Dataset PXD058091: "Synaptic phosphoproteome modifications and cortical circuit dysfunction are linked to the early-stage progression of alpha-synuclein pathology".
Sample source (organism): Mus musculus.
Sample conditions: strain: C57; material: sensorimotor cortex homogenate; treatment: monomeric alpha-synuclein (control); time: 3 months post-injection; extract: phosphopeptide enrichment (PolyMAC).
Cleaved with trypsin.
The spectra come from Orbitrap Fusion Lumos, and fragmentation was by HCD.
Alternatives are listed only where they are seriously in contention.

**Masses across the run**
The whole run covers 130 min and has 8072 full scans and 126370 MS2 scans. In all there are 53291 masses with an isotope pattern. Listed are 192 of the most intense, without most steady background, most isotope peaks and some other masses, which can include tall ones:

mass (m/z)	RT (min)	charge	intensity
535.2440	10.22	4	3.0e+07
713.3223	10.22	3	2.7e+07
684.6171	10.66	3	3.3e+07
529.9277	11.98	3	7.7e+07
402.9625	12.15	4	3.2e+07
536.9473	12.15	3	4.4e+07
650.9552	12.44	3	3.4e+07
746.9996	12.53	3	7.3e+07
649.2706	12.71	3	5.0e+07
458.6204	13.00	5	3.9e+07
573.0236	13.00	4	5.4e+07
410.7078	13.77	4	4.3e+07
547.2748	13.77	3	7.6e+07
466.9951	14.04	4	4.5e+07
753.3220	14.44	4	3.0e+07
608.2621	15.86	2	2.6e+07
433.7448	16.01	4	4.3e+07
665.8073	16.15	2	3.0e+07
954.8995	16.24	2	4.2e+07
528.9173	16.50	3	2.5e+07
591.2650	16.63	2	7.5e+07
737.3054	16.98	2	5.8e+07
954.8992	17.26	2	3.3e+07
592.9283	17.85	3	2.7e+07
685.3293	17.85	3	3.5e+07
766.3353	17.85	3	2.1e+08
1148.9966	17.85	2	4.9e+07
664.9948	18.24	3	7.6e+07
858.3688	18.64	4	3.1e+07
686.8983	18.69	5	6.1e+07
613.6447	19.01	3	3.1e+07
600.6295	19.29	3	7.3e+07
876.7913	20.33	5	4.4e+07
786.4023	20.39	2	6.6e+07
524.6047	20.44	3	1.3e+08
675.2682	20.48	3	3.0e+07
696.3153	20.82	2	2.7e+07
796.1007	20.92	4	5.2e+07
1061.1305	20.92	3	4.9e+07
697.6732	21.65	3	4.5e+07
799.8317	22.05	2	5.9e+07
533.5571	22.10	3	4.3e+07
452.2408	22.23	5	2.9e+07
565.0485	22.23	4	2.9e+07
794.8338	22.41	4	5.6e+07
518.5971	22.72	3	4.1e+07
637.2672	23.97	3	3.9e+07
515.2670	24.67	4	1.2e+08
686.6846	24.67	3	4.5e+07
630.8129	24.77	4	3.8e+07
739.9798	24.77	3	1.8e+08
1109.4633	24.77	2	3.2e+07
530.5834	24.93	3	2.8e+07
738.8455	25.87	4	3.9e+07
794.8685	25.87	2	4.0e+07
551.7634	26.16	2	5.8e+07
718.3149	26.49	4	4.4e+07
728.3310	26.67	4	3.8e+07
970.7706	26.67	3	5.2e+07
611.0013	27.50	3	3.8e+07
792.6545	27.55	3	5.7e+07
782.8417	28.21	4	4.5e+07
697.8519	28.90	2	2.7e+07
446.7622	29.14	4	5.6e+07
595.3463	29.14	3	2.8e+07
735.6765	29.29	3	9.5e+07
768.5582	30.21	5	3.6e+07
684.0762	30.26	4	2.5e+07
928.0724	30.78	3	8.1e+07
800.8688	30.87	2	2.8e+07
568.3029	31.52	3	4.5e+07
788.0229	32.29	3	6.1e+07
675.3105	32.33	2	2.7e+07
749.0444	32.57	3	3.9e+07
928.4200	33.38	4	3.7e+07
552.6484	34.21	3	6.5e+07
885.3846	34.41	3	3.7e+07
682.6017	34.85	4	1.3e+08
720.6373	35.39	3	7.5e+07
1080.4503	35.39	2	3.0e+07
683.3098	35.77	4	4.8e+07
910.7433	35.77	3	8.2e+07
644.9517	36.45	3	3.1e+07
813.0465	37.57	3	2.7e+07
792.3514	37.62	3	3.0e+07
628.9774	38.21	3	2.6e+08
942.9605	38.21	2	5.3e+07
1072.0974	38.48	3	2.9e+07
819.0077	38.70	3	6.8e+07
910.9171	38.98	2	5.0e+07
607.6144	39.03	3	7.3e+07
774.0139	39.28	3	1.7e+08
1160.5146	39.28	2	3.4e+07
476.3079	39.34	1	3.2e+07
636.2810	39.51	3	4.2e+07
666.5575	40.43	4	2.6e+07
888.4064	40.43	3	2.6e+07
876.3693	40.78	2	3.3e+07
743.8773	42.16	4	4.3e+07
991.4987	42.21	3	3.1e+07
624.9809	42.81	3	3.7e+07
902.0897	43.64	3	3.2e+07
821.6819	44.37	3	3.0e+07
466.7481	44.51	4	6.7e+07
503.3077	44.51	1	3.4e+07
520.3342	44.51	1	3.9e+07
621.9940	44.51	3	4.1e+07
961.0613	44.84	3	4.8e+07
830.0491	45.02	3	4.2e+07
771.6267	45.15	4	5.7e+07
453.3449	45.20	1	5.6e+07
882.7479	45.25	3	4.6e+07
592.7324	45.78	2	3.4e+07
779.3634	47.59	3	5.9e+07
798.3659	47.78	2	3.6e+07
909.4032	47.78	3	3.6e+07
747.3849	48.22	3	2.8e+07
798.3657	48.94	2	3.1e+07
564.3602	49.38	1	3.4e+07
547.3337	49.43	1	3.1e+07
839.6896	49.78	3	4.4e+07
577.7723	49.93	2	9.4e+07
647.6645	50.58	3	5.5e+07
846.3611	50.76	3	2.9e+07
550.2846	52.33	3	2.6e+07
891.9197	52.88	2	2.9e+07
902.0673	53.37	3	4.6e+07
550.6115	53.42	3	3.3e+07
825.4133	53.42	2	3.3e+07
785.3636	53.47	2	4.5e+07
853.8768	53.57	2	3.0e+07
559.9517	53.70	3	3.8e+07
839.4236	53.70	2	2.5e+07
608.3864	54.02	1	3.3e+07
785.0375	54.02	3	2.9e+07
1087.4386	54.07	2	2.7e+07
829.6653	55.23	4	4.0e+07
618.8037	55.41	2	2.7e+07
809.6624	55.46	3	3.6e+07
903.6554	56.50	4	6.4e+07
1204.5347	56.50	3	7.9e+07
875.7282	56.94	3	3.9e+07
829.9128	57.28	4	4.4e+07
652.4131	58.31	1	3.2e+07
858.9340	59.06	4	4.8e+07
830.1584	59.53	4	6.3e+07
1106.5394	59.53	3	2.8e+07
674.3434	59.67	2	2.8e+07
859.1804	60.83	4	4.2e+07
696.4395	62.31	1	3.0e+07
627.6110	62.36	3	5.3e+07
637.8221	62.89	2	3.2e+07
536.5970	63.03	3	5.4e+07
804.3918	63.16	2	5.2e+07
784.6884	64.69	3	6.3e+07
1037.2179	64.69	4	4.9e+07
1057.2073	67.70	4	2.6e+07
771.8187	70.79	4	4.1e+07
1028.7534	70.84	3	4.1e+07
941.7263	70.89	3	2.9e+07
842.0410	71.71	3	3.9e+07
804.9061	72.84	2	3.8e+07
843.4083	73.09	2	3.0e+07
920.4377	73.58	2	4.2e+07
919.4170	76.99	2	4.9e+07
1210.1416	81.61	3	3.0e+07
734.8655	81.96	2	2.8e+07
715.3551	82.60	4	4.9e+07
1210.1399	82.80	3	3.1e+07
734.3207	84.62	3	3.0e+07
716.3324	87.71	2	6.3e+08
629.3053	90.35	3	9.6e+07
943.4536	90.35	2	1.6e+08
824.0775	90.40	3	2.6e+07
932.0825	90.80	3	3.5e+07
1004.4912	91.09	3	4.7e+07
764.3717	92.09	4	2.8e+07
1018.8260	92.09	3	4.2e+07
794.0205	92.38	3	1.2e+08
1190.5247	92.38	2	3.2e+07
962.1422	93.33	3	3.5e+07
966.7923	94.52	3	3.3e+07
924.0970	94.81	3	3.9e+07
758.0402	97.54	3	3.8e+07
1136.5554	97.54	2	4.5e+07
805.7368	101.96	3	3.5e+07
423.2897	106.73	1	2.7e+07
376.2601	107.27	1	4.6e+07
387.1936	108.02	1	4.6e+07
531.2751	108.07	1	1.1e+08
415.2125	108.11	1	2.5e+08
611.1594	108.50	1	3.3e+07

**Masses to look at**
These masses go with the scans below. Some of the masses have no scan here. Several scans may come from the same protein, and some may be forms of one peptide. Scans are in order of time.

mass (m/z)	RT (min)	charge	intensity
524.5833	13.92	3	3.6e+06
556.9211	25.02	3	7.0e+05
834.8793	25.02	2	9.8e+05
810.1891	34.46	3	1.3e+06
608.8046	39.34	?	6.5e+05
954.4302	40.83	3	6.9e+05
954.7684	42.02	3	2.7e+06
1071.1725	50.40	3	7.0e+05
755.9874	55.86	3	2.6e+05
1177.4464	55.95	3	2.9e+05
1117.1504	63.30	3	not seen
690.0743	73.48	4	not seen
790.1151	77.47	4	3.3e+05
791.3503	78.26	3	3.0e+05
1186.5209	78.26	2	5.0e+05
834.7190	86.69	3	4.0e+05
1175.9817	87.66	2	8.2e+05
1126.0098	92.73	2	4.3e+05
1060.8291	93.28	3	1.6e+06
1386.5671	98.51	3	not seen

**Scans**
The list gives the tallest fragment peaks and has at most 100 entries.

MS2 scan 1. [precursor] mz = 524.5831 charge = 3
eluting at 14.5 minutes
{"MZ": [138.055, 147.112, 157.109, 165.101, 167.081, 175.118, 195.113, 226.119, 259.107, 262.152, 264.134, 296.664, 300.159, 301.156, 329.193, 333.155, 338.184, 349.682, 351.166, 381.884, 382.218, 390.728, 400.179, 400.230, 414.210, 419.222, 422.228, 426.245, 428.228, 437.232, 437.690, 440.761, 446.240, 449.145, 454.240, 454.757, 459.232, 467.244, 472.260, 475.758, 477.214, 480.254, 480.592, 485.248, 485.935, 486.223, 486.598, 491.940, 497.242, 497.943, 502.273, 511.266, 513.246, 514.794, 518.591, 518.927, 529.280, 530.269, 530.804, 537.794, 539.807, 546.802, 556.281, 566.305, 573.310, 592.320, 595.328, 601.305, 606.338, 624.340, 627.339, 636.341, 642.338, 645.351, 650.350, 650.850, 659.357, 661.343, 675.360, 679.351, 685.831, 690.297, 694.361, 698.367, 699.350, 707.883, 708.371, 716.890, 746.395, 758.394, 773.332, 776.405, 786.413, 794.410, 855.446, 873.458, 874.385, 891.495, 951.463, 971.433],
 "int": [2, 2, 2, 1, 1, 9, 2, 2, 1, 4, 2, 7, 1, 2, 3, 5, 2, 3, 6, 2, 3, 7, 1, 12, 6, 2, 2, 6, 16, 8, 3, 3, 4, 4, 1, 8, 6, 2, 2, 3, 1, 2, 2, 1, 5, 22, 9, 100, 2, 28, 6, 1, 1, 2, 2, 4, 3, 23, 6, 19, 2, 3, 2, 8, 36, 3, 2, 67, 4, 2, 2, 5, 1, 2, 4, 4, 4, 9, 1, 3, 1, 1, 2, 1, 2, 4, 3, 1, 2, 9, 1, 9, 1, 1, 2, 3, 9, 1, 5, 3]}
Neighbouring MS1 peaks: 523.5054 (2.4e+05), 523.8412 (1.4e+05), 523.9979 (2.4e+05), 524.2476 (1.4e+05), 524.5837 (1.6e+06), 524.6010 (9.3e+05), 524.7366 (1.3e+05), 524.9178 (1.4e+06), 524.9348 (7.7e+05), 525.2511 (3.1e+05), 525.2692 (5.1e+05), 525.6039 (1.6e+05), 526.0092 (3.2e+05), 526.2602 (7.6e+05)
Matches:
  RGSSAAAPPSS[Phospho]PPPGR (prob. 98%)
From: Serine/threonine-protein kinase 32C (Stk32c, Q8QZV4)
Peak assignments: {"601.305": "b_7", "573.310": "a_7", "530.269": "b_6", "486.223": "y_9++", "175.118": "y_1", "874.385": "y_8", "776.405": "y_8-H3PO4", "437.232": "y_9-H3PO4++", "296.664": "y_6-H3PO4++", "426.245": "y_4", "502.273": "a_6", "459.232": "b_5", "951.463": "b_11-H3PO4", "262.152": "y_5++", "449.145": "internal-PPSS[Phospho]", "349.682": "b_8++", "873.458": "y_9-H3PO4", "679.351": "y_7-H3PO4", "592.320": "y_6-H3PO4", "329.193": "y_3", "971.433": "y_9", "437.690": "y_8++", "157.109": "y_1-H2O", "698.367": "b_8", "165.101": "y_3++", "690.297": "y_6", "477.214": "y_9-H2O++", "513.246": "b_6-NH3"}

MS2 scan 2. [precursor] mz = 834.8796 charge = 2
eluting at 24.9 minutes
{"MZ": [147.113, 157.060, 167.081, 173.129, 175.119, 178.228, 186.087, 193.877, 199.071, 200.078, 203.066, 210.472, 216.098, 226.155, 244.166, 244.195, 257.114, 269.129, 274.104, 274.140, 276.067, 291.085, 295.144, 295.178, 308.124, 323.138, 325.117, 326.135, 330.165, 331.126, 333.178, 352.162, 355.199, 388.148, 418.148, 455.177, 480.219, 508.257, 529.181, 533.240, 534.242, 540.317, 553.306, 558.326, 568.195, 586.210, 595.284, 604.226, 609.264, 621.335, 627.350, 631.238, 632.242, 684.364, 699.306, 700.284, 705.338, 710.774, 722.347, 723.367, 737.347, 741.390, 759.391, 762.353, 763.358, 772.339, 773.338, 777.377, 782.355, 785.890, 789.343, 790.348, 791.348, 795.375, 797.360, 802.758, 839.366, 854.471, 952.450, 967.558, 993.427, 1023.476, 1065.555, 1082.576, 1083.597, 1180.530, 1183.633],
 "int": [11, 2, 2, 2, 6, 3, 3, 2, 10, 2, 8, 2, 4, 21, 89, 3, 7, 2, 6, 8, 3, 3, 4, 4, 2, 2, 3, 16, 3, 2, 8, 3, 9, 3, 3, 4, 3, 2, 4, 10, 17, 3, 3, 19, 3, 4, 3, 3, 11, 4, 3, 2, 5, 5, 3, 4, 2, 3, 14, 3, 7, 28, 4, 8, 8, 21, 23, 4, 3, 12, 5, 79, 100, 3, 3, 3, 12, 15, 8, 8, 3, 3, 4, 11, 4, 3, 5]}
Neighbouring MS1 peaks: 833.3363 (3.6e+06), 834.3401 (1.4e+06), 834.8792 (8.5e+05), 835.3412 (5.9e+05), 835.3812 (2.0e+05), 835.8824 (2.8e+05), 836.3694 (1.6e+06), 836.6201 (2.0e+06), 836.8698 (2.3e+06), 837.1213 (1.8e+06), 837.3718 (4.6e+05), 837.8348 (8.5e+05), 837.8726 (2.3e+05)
Matches:
  SDANTDLIGGS[Phospho]PKGEK (prob. 99%)
From: Monocarboxylate transporter 1 (Slc16a1, P53986)
Peak assignments: {"741.390": "y_8-H3PO4", "558.326": "y_5", "854.471": "y_9-H3PO4", "839.366": "y_8", "785.890": "parent-H3PO4++", "1082.576": "y_11-H3PO4", "147.113": "y_1", "952.450": "y_9", "967.558": "y_10-H3PO4", "203.066": "b_2", "333.178": "y_3", "274.104": "b_3", "684.364": "y_7-H3PO4", "1183.633": "y_12-H3PO4", "586.210": "b_6-H2O", "700.284": "b_7-NH3", "604.226": "b_6", "388.148": "b_4", "330.165": "internal-TDL", "699.306": "b_7-H2O", "627.350": "y_6-H3PO4", "540.317": "y_5-H2O", "782.355": "y_7", "331.126": "internal-NTD"}

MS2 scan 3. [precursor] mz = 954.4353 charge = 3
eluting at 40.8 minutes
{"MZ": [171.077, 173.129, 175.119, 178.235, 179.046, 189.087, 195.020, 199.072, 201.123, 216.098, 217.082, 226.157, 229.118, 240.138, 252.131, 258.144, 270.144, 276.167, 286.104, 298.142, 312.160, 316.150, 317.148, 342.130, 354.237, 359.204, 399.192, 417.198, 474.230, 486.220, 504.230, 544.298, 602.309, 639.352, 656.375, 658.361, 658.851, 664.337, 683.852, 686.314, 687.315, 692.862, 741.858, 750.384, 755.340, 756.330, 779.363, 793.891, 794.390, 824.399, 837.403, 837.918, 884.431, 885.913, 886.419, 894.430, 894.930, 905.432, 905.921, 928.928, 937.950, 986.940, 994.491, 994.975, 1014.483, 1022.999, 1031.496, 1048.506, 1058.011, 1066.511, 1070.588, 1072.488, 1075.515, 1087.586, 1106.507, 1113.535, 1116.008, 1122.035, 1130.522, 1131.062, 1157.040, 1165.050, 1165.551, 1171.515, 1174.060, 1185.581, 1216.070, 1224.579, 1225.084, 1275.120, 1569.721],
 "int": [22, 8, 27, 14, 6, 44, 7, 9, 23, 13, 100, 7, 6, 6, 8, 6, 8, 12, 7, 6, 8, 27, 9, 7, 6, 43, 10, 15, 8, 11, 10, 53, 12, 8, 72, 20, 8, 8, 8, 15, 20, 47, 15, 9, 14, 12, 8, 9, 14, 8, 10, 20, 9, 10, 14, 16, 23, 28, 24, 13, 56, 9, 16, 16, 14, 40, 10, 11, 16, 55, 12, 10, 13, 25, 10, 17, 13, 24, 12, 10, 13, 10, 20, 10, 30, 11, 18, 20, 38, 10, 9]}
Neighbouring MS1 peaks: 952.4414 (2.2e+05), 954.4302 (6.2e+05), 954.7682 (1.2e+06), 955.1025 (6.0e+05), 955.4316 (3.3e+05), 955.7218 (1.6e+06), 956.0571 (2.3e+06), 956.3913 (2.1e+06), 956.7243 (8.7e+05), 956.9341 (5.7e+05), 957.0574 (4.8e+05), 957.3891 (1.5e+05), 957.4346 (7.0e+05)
Matches:
  SEVTSQSGLSNSSDS[Phospho]LDSSTRPPSVTR (prob. 98%)
From: Disks large-associated protein 4 (Dlgap4, B1AZP2)
Peak assignments: {"217.082": "b_2", "656.375": "y_6", "937.950": "y_18-H3PO4++", "1066.511": "y_21-H3PO4++", "544.298": "y_10++", "692.862": "y_13-H3PO4++", "189.087": "a_2", "1022.999": "y_20-H3PO4++", "1225.084": "y_24-H3PO4++ M+1", "1174.060": "y_23-H3PO4++", "316.150": "b_3", "175.119": "y_1", "1087.586": "y_10", "201.123": "internal-VT", "894.930": "y_17-H3PO4++ M+1", "1224.579": "y_24-H3PO4++", "894.430": "y_17-H3PO4++", "994.491": "y_19-H3PO4++", "417.198": "b_4", "741.858": "y_13++", "794.390": "y_15-H3PO4++ M+1", "216.098": "internal-SQ", "276.167": "y_2", "1185.581": "y_11-NH3", "486.220": "b_5-H2O", "504.230": "b_5", "1106.507": "y_21-H2O++", "837.403": "y_16-H3PO4++", "399.192": "b_4-H2O", "1072.488": "b_11-H2O", "317.148": "internal-TSQ", "986.940": "y_18++", "793.891": "y_15-H3PO4++", "750.384": "y_14-H3PO4++", "199.072": "b_2-H2O", "639.352": "y_6-NH3", "173.129": "internal-VT-CO", "298.142": "b_3-H2O", "258.144": "internal-SGL", "229.118": "internal-EV"}

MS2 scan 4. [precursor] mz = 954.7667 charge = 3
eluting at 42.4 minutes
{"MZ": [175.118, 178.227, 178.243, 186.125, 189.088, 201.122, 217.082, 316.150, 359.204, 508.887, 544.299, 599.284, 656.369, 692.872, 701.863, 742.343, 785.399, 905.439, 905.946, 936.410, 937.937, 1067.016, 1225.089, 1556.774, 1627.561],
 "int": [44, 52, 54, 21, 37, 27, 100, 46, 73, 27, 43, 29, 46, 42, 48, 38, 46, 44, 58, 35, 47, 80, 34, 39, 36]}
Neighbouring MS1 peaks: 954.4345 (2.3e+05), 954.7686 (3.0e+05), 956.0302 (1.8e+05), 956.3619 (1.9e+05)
Matches:
  SEVTSQSGLSNS[Phospho]SDSLDSSTRPPSVTR selected as M+1 (prob. 25%)
  SEVTSQSGLS[Phospho]NSSDSLDSSTRPPSVTR selected as M+1 (prob. 25%)
  SEVTSQSGLSNSS[Phospho]DSLDSSTRPPSVTR selected as M+1 (prob. 20%)
  SEVTSQSGLSNSSDS[Phospho]LDSSTRPPSVTR selected as M+1 (prob. 10%)
From: Disks large-associated protein 4 (Dlgap4, B1AZP2)
Peak assignments under the best match: {"217.082": "b_2", "701.863": "y_13++", "937.937": "y_18-H3PO4++", "316.150": "b_3", "656.369": "y_6", "175.118": "y_1", "544.299": "y_10++", "692.872": "y_13-H2O++", "189.088": "a_2"}

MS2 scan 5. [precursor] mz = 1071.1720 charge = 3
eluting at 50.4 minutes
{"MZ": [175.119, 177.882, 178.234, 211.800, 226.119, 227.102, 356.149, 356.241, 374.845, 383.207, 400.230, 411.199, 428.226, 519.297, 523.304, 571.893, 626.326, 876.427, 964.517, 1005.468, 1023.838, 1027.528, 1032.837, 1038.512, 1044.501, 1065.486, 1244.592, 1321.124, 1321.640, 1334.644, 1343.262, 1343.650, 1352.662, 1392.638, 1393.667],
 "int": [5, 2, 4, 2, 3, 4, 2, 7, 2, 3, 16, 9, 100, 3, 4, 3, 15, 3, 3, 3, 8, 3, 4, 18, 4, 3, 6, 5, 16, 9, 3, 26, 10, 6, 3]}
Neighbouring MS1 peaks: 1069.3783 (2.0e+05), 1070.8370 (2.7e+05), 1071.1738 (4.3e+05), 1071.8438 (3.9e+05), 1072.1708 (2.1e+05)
Matches:
  RVGDPPQTLPEEPMEVQGAERTS[Phospho]PEPQR selected as M+1 (prob. 50%)
From: Large proline-rich protein BAG6 (Bag6, Q9Z1R2), if the peptide is right
Peak assignments: {"428.226": "b_4", "400.230": "y_3", "626.326": "y_5", "411.199": "b_4-NH3", "175.119": "y_1", "227.102": "internal-PE", "964.517": "b_9", "383.207": "y_3-NH3", "226.119": "internal-PQ"}

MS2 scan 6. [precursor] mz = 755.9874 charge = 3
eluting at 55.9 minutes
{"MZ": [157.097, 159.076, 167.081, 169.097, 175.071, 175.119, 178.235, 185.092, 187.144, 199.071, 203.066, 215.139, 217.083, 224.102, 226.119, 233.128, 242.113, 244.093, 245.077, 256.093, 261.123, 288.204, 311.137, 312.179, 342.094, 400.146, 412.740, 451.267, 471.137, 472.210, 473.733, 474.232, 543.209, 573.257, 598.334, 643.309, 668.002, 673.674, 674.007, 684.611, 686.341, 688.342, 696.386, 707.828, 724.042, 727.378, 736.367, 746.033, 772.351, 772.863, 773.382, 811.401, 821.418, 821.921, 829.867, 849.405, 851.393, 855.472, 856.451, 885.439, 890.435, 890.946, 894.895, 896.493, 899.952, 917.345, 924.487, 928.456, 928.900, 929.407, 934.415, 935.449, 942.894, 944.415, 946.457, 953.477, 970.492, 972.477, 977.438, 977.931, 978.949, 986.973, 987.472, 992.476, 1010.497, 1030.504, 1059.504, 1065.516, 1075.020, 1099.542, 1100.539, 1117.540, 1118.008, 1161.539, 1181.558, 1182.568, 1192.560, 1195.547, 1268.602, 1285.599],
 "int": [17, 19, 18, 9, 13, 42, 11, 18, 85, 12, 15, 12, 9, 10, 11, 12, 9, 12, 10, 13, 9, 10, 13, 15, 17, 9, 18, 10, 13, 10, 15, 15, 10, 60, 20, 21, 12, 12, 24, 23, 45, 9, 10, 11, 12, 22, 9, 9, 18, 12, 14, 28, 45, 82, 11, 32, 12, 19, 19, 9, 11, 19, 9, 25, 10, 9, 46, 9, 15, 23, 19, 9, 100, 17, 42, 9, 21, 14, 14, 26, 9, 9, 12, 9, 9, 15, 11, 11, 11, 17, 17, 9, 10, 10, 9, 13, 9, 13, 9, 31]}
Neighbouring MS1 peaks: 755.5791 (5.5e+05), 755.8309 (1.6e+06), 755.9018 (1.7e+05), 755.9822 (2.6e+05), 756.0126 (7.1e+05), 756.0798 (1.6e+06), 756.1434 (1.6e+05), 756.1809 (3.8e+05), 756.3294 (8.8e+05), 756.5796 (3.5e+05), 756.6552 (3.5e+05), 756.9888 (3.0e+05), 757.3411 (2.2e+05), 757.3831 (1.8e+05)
Matches:
  TLPS[Phospho]EDEEGEEDKEFYLR (prob. 98%)
From: Nesprin-1 (Syne1, A0A1L1STC6)
Peak assignments: {"187.144": "a_2", "175.119": "y_1", "1285.599": "y_10", "684.611": "y_16+++", "929.407": "y_15-H3PO4++ M+1", "727.378": "y_5", "970.492": "y_7", "643.309": "y_10++", "598.334": "y_4", "855.472": "y_6", "772.351": "y_12++", "1100.539": "y_8 M+1", "1099.542": "y_8", "928.900": "y_15-H3PO4++", "215.139": "b_2", "829.867": "y_13++", "707.828": "y_11++", "288.204": "y_2", "451.267": "y_3", "953.477": "y_7-NH3"}

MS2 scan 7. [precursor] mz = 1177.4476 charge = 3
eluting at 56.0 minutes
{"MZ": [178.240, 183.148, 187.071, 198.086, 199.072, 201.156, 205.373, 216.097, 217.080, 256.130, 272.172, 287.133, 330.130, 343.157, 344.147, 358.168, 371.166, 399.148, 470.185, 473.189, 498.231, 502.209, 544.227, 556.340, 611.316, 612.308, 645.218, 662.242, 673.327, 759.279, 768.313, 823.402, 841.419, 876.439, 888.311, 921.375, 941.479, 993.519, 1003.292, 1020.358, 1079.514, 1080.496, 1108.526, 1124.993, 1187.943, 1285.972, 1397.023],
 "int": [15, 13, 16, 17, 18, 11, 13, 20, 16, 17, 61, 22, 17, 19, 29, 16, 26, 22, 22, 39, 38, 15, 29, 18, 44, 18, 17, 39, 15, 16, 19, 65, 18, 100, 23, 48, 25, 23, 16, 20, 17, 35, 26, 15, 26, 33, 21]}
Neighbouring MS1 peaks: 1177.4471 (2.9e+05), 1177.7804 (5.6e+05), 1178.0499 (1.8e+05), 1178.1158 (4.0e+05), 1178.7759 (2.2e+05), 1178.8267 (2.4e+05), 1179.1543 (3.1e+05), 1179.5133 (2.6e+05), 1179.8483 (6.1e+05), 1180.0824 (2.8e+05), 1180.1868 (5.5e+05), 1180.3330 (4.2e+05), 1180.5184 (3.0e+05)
Matches:
  GASAAT[Phospho]GIPLESDEDSNDNDNDLEN[Deamidated]ENC[Carbamidomethyl]MHTN (prob. 45%)
  GASAAT[Phospho]GIPLESDEDSNDNDNDLENEN[Deamidated]C[Carbamidomethyl]MHTN (prob. 35%)
From: Ubiquitin carboxyl-terminal hydrolase 15 (Usp15, Q8R5H1), if the peptide is right
Peak assignments under the best match: {"611.316": "b_8-H3PO4", "662.242": "y_5", "473.189": "internal-DLEN[Deamidated]", "498.231": "b_7-H3PO4", "371.166": "y_3", "888.311": "y_7-NH3", "287.133": "b_4", "1020.358": "y_8", "216.097": "b_3", "198.086": "b_3-H2O", "645.218": "y_5-NH3", "358.168": "b_5", "217.080": "y_2-NH3", "502.209": "y_4"}

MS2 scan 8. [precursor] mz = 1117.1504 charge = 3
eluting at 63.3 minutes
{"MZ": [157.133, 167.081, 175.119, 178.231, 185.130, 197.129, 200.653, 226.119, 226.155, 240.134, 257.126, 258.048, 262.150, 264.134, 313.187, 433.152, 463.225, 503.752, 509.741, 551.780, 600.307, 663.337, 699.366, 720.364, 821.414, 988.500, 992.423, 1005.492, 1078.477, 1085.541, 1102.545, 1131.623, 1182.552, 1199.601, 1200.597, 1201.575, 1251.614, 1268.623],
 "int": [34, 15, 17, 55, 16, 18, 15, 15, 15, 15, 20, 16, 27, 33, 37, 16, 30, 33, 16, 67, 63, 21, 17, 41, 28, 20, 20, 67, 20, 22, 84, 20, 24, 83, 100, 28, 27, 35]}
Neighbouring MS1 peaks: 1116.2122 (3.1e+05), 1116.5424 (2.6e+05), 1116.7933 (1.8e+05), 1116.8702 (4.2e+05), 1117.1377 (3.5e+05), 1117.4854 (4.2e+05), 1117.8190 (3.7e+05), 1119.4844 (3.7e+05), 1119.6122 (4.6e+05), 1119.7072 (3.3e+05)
Matches:
  AIQAGC[Carbamidomethyl]S[Phospho]QEEDSVSLQSLS[Phospho]PPPSTGSLSNSR (prob. 25%)
  AIQAGC[Carbamidomethyl]SQEEDSVSLQS[Phospho]LS[Phospho]PPPSTGSLSNSR (prob. 20%)
  AIQAGC[Carbamidomethyl]SQEEDS[Phospho]VSLQSLS[Phospho]PPPSTGSLSNSR (prob. 15%)
  AIQAGC[Carbamidomethyl]SQEEDSVS[Phospho]LQSLS[Phospho]PPPSTGSLSNSR (prob. 15%)
From: Disks large-associated protein 4 (Dlgap4, B1AZP2), if the peptide is right
Peak assignments under the best match: {"1200.597": "y_12 M+1", "1102.545": "y_11", "1199.601": "y_12", "551.780": "y_11++", "1005.492": "y_10", "600.307": "y_12++", "720.364": "y_7", "313.187": "b_3", "1268.623": "y_13-H3PO4", "157.133": "a_2", "463.225": "y_4", "821.414": "y_8", "262.150": "y_2", "663.337": "y_6", "257.126": "internal-QAG", "175.119": "y_1", "185.130": "b_2"}

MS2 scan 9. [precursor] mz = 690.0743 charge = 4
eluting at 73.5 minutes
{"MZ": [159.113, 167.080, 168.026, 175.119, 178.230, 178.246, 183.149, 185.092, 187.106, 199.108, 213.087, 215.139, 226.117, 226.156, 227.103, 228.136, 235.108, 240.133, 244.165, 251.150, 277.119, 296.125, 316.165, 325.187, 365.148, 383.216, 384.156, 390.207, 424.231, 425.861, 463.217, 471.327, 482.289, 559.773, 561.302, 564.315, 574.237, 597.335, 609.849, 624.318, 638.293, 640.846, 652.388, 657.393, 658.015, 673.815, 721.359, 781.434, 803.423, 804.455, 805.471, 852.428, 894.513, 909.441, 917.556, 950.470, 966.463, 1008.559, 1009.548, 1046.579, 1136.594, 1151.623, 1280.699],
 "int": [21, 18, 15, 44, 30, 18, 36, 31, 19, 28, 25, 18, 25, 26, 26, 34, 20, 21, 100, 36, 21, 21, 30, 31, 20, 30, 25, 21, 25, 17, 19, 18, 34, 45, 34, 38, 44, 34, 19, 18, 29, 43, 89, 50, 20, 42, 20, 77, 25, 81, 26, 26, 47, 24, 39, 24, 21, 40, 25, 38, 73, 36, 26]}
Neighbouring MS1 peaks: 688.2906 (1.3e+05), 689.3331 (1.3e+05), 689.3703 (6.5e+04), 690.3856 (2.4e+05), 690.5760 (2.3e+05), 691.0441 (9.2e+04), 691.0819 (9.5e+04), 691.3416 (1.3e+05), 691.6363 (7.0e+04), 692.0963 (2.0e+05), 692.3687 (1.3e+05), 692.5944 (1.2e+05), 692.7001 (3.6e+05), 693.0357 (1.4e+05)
Matches:
  ETTSDPSRT[Phospho]PEEEPLNLEGLVAHR (prob. 30%)
  ETTS[Phospho]DPSRTPEEEPLNLEGLVAHR (prob. 20%)
  ETTSDPS[Phospho]RTPEEEPLNLEGLVAHR (prob. 15%)
  ET[Phospho]TSDPSRTPEEEPLNLEGLVAHR (prob. 10%)
From: Tensin-1 (Tns1, E9Q0S6), if the peptide is right
Peak assignments under the best match: {"652.388": "y_6", "781.434": "y_7", "894.513": "y_8", "175.119": "y_1", "1008.559": "y_9", "482.289": "y_4", "325.187": "internal-PLN", "383.216": "y_3", "803.423": "y_14++", "213.087": "b_2-H2O", "609.849": "y_11++"}

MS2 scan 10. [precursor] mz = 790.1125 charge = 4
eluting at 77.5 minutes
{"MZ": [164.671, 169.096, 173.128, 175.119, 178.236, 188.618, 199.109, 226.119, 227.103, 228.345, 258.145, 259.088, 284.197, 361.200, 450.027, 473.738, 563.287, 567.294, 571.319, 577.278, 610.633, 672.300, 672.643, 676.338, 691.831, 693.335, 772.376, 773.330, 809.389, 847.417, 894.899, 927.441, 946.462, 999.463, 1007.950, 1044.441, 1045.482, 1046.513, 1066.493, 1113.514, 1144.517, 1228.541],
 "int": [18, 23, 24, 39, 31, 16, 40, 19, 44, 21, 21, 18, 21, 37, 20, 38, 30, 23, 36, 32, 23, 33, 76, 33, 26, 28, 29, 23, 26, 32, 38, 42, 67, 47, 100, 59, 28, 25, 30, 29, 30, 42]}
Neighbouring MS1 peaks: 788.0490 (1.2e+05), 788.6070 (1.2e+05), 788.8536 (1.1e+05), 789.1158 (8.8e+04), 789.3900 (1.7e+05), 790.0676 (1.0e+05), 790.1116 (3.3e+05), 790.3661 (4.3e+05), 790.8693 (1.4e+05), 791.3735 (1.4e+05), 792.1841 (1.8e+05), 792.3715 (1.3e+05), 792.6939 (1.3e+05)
Matches:
  AALSHSGS[Phospho]PGVVPEGN[Deamidated]GAFLDDAHNVSEWR (prob. 85%)
From: Vacuolar protein sorting 13D (Vps13d, B1ART2)
Peak assignments: {"1007.950": "y_18++", "946.462": "b_11-H3PO4", "1044.441": "b_11", "227.103": "internal-PE", "1228.541": "y_10", "927.441": "y_7", "199.109": "internal-PE-CO", "175.119": "y_1", "894.899": "y_16++", "473.738": "b_11-H3PO4++", "361.200": "y_2", "676.338": "y_5", "672.300": "y_18+++", "847.417": "b_10-H3PO4", "577.278": "y_4", "1113.514": "y_9", "772.376": "y_6-H2O", "693.335": "b_8-H3PO4", "567.294": "b_6"}

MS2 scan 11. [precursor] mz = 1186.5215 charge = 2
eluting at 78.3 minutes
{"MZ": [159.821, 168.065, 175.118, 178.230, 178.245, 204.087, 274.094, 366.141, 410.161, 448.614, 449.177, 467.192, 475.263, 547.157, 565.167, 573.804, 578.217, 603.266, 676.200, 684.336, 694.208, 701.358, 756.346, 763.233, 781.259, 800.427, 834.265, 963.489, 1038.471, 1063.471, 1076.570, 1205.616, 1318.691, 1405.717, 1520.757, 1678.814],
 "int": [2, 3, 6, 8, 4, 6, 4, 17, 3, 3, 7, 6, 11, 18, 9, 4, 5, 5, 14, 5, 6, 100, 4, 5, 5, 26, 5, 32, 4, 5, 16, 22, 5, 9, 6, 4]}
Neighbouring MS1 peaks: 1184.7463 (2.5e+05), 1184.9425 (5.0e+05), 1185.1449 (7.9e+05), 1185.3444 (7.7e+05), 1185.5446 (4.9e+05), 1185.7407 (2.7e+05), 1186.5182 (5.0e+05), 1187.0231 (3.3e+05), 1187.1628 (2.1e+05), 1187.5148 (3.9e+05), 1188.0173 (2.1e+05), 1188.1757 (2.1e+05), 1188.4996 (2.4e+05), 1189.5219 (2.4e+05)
Matches:
  [Gln->pyro-Glu]-QNS[Phospho]ATESADSIEIYVPEAQTR (prob. 95%)
From: Disks large-associated protein 4 (Dlgap4, B1AZP2)
Peak assignments: {"701.358": "y_6", "963.489": "y_8", "800.427": "y_7", "1205.616": "y_10", "547.157": "b_5-H2O", "366.141": "b_4-H3PO4", "1076.570": "y_9", "676.200": "b_6-H2O", "475.263": "y_4", "1405.717": "y_12", "565.167": "b_5", "467.192": "b_5-H3PO4", "694.208": "b_6", "175.118": "y_1", "1520.757": "y_13", "834.265": "b_8-H2O", "1318.691": "y_11", "763.233": "b_7-H2O", "684.336": "y_6-NH3", "1678.814": "y_15"}

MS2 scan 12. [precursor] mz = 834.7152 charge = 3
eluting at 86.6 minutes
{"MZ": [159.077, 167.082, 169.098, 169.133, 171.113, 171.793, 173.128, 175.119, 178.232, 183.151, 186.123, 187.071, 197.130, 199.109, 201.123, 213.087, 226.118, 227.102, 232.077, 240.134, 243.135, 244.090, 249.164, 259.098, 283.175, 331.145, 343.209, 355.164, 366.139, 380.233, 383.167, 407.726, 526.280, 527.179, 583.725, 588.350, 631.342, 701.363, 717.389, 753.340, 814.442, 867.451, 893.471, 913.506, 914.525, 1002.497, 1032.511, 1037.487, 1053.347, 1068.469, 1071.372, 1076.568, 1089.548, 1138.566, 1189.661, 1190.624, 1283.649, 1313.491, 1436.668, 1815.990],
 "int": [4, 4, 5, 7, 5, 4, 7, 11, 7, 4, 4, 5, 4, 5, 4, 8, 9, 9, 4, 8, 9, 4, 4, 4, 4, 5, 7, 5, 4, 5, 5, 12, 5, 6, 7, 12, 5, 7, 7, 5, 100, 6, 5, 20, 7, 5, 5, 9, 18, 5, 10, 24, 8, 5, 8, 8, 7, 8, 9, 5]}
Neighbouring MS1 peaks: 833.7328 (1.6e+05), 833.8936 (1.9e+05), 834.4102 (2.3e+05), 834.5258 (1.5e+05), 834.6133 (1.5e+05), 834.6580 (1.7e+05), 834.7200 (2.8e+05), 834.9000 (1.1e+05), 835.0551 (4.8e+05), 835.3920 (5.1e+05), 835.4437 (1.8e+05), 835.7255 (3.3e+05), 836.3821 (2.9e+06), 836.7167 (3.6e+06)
Matches:
  QNSATES[Phospho]ADSIEIYVPEAQTRL (prob. 40%)
  QNSATESADS[Phospho]IEIYVPEAQTRL (prob. 20%)
  QNSAT[Phospho]ESADSIEIYVPEAQTRL (prob. 20%)
  QNS[Phospho]ATESADSIEIYVPEAQTRL (prob. 15%)
From: Disks large-associated protein 4 (Dlgap4, B1AZP2)
Peak assignments under the best match: {"814.442": "y_7", "1076.568": "y_9", "913.506": "y_8", "1053.347": "b_10-H2O", "588.350": "y_5", "407.726": "y_7++", "1071.372": "b_10", "227.102": "internal-PE", "243.135": "internal-IE", "1313.491": "b_12", "1189.661": "y_10", "717.389": "y_6", "169.133": "internal-VP-CO", "173.128": "internal-SI-CO", "1138.566": "y_21-H3PO4++", "383.167": "b_4-H2O", "1002.497": "y_18-H3PO4++", "199.109": "internal-PE-CO", "187.071": "internal-AD", "197.130": "internal-VP", "201.123": "internal-SI", "159.077": "internal-SA", "186.123": "y_3-H2O++"}

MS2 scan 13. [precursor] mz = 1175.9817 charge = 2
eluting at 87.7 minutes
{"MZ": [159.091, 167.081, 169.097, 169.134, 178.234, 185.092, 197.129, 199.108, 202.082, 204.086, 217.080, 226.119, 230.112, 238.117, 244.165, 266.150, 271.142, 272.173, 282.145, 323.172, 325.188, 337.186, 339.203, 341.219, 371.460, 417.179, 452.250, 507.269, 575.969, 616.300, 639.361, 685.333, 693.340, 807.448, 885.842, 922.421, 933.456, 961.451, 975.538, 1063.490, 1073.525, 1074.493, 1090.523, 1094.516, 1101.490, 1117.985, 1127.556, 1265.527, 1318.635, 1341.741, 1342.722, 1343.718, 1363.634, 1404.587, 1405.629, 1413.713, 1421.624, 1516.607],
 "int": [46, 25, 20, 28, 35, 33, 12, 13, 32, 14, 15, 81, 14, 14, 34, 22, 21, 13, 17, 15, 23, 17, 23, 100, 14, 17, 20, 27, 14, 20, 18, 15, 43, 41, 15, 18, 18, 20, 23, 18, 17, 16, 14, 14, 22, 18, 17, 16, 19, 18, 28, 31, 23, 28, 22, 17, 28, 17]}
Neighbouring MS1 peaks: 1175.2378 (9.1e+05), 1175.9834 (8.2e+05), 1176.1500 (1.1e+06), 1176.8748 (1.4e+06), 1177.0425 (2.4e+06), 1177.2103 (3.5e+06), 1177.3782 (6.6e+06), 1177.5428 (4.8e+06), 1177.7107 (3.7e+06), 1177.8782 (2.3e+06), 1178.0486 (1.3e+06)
Matches:
  SNISGWWSS[Phospho]DDNLDGEGGAFR selected as M+1 (prob. 20%)
  SNISGWWS[Phospho]SDDNLDGEGGAFR selected as M+1 (prob. 15%)
From: Disks large-associated protein 4 (Dlgap4, B1AZP2), if the peptide is right
Peak assignments under the best match: {"159.091": "imm W", "693.340": "y_7", "202.082": "b_2", "507.269": "y_5", "1265.527": "y_12"}

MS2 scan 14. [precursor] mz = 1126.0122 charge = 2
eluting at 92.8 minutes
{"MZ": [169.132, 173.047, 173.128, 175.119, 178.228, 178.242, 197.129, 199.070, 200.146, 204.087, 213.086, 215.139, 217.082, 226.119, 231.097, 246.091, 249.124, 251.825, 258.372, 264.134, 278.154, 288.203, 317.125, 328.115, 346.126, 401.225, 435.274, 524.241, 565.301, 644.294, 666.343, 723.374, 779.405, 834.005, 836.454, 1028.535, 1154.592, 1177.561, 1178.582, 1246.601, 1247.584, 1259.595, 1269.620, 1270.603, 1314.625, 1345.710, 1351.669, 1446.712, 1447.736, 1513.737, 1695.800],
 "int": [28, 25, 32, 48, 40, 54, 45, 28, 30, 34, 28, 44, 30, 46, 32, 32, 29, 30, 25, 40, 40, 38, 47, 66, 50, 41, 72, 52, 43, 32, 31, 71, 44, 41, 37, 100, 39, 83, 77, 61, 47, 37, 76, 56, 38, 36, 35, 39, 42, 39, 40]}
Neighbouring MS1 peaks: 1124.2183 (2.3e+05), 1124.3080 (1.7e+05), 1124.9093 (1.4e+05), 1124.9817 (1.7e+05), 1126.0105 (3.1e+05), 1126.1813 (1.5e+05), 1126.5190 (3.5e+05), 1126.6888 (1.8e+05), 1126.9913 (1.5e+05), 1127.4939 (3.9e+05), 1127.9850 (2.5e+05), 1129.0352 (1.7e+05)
Matches:
  ESELTFSLS[Phospho]PDELGTSSIMK (prob. 95%)
From: Vacuolar protein sorting 13D (Vps13d, B1ART2)
Peak assignments: {"1177.561": "y_11", "723.374": "y_7", "328.115": "b_3-H2O", "1246.601": "y_12-H3PO4", "346.126": "b_3", "565.301": "y_5", "278.154": "y_2", "1446.712": "y_14-H3PO4", "836.454": "y_8", "666.343": "y_6", "217.082": "b_2", "199.070": "b_2-H2O"}

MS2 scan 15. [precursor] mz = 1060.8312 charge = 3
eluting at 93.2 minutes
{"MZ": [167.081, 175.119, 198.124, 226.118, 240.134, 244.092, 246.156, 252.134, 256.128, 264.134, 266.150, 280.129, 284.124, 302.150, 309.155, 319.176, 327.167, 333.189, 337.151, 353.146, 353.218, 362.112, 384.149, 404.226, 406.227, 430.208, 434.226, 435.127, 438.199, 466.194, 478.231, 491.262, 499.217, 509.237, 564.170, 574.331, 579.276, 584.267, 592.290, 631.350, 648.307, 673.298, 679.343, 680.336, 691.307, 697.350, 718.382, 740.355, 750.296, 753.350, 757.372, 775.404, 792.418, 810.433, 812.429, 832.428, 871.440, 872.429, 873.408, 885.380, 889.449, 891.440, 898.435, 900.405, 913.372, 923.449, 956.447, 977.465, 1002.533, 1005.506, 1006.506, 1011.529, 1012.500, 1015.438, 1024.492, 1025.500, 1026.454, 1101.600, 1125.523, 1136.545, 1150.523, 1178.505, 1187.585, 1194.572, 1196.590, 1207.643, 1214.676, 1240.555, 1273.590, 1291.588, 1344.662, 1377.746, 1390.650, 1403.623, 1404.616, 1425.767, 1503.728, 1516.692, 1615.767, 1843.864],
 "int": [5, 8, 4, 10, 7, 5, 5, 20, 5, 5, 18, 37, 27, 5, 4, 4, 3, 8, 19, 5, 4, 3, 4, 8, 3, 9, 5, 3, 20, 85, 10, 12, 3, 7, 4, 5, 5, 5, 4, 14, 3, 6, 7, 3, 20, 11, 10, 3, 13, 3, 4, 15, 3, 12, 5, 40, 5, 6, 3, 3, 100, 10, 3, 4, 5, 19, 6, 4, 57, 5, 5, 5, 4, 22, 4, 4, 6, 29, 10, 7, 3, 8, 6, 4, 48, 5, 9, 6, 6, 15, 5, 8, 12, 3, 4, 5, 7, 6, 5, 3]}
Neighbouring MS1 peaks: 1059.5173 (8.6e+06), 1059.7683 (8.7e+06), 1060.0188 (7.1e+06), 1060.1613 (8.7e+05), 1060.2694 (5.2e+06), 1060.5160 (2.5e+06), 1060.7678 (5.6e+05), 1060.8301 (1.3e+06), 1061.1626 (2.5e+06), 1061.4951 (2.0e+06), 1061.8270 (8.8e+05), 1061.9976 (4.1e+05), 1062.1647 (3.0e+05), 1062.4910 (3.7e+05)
Matches:
  [Acetyl]-AS[Phospho]PGEPQPPAPDTSSFDYLVIGGGSGGLASAR (prob. 90%)
From: Glutathione reductase, mitochondrial (Gsr, P47791)
Peak assignments: {"889.449": "y_11", "466.194": "b_5-H3PO4", "1002.533": "y_12", "1196.590": "y_25++", "832.428": "y_10", "280.129": "b_3-H3PO4", "1101.600": "y_13", "284.124": "internal-PGE", "691.307": "b_7-H3PO4", "337.151": "b_4-H3PO4", "266.150": "internal-PPA", "775.404": "y_9", "631.350": "y_7", "491.262": "internal-PQPPA", "718.382": "y_8", "226.118": "internal-PQ", "478.231": "internal-PPAPD", "1214.676": "y_14", "175.119": "y_1", "1377.746": "y_15", "333.189": "y_3", "404.226": "y_4", "509.237": "internal-PGEPQ", "1187.585": "y_25-H2O++", "956.447": "b_10-H3PO4", "872.429": "y_11-NH3", "574.331": "y_6", "246.156": "y_2", "579.276": "internal-PPAPDT", "871.440": "y_11-H2O", "198.124": "internal-PQ-CO", "564.170": "b_5", "435.127": "b_4"}

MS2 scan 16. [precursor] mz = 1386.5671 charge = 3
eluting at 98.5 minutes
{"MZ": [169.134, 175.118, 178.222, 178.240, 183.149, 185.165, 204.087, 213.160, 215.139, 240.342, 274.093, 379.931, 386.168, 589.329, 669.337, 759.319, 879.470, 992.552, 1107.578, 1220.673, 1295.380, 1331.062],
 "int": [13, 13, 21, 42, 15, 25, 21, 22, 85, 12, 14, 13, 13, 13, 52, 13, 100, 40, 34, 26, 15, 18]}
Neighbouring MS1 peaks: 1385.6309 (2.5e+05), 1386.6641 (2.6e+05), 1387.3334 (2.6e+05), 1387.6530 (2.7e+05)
Matches: no reliable match

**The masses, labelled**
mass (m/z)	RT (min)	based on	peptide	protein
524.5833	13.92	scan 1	RGSSAAAPPSS[Phospho]PPPGR	Stk32c
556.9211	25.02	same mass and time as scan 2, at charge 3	SDANTDLIGGS[Phospho]PKGEK	Slc16a1
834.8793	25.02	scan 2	SDANTDLIGGS[Phospho]PKGEK	Slc16a1
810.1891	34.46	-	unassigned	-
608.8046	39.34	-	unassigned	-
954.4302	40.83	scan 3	SEVTSQSGLSNSSDS[Phospho]LDSSTRPPSVTR	Dlgap4
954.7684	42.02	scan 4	SEVTSQSGLSNS[Phospho]SDSLDSSTRPPSVTR selected as M+1 (site uncertain)	Dlgap4
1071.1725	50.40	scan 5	RVGDPPQTLPEEPMEVQGAERTS[Phospho]PEPQR selected as M+1 (uncertain)	Bag6, if the peptide is right
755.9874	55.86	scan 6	TLPS[Phospho]EDEEGEEDKEFYLR	Syne1
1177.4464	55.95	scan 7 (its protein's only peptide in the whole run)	GASAAT[Phospho]GIPLESDEDSNDNDNDLEN[Deamidated]ENC[Carbamidomethyl]MHTN (only a guess)	Usp15, if the peptide is right (rests on one peptide)
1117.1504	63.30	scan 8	AIQAGC[Carbamidomethyl]S[Phospho]QEEDSVSLQSLS[Phospho]PPPSTGSLSNSR (only a guess)	Dlgap4, if the peptide is right
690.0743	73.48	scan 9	ETTSDPSRT[Phospho]PEEEPLNLEGLVAHR (only a guess)	Tns1, if the peptide is right
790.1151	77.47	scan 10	AALSHSGS[Phospho]PGVVPEGN[Deamidated]GAFLDDAHNVSEWR	Vps13d
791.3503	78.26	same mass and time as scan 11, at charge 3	[Gln->pyro-Glu]-QNS[Phospho]ATESADSIEIYVPEAQTR	Dlgap4
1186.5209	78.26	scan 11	[Gln->pyro-Glu]-QNS[Phospho]ATESADSIEIYVPEAQTR	Dlgap4
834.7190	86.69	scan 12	QNSATES[Phospho]ADSIEIYVPEAQTRL (site uncertain)	Dlgap4
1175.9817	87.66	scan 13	SNISGWWSS[Phospho]DDNLDGEGGAFR selected as M+1 (only a guess)	Dlgap4, if the peptide is right
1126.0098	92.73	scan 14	ESELTFSLS[Phospho]PDELGTSSIMK	Vps13d
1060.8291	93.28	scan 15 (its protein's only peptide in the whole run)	[Acetyl]-AS[Phospho]PGEPQPPAPDTSSFDYLVIGGGSGGLASAR	Gsr (rests on one peptide)
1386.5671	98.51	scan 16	unassigned	-

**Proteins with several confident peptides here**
- Scans 3, 4, 11 and 12: 3 peptides of Disks large-associated protein 4 (Dlgap4, B1AZP2). These scans cover residues 597-623 and 971-992 of its 992 residues. Scans 8 and 13 may belong here too.
- Scans 10 and 14: 2 peptides of Vacuolar protein sorting 13D (Vps13d, B1ART2). These scans cover residues 1506-1525 and 2913-2942 of its 4390 residues.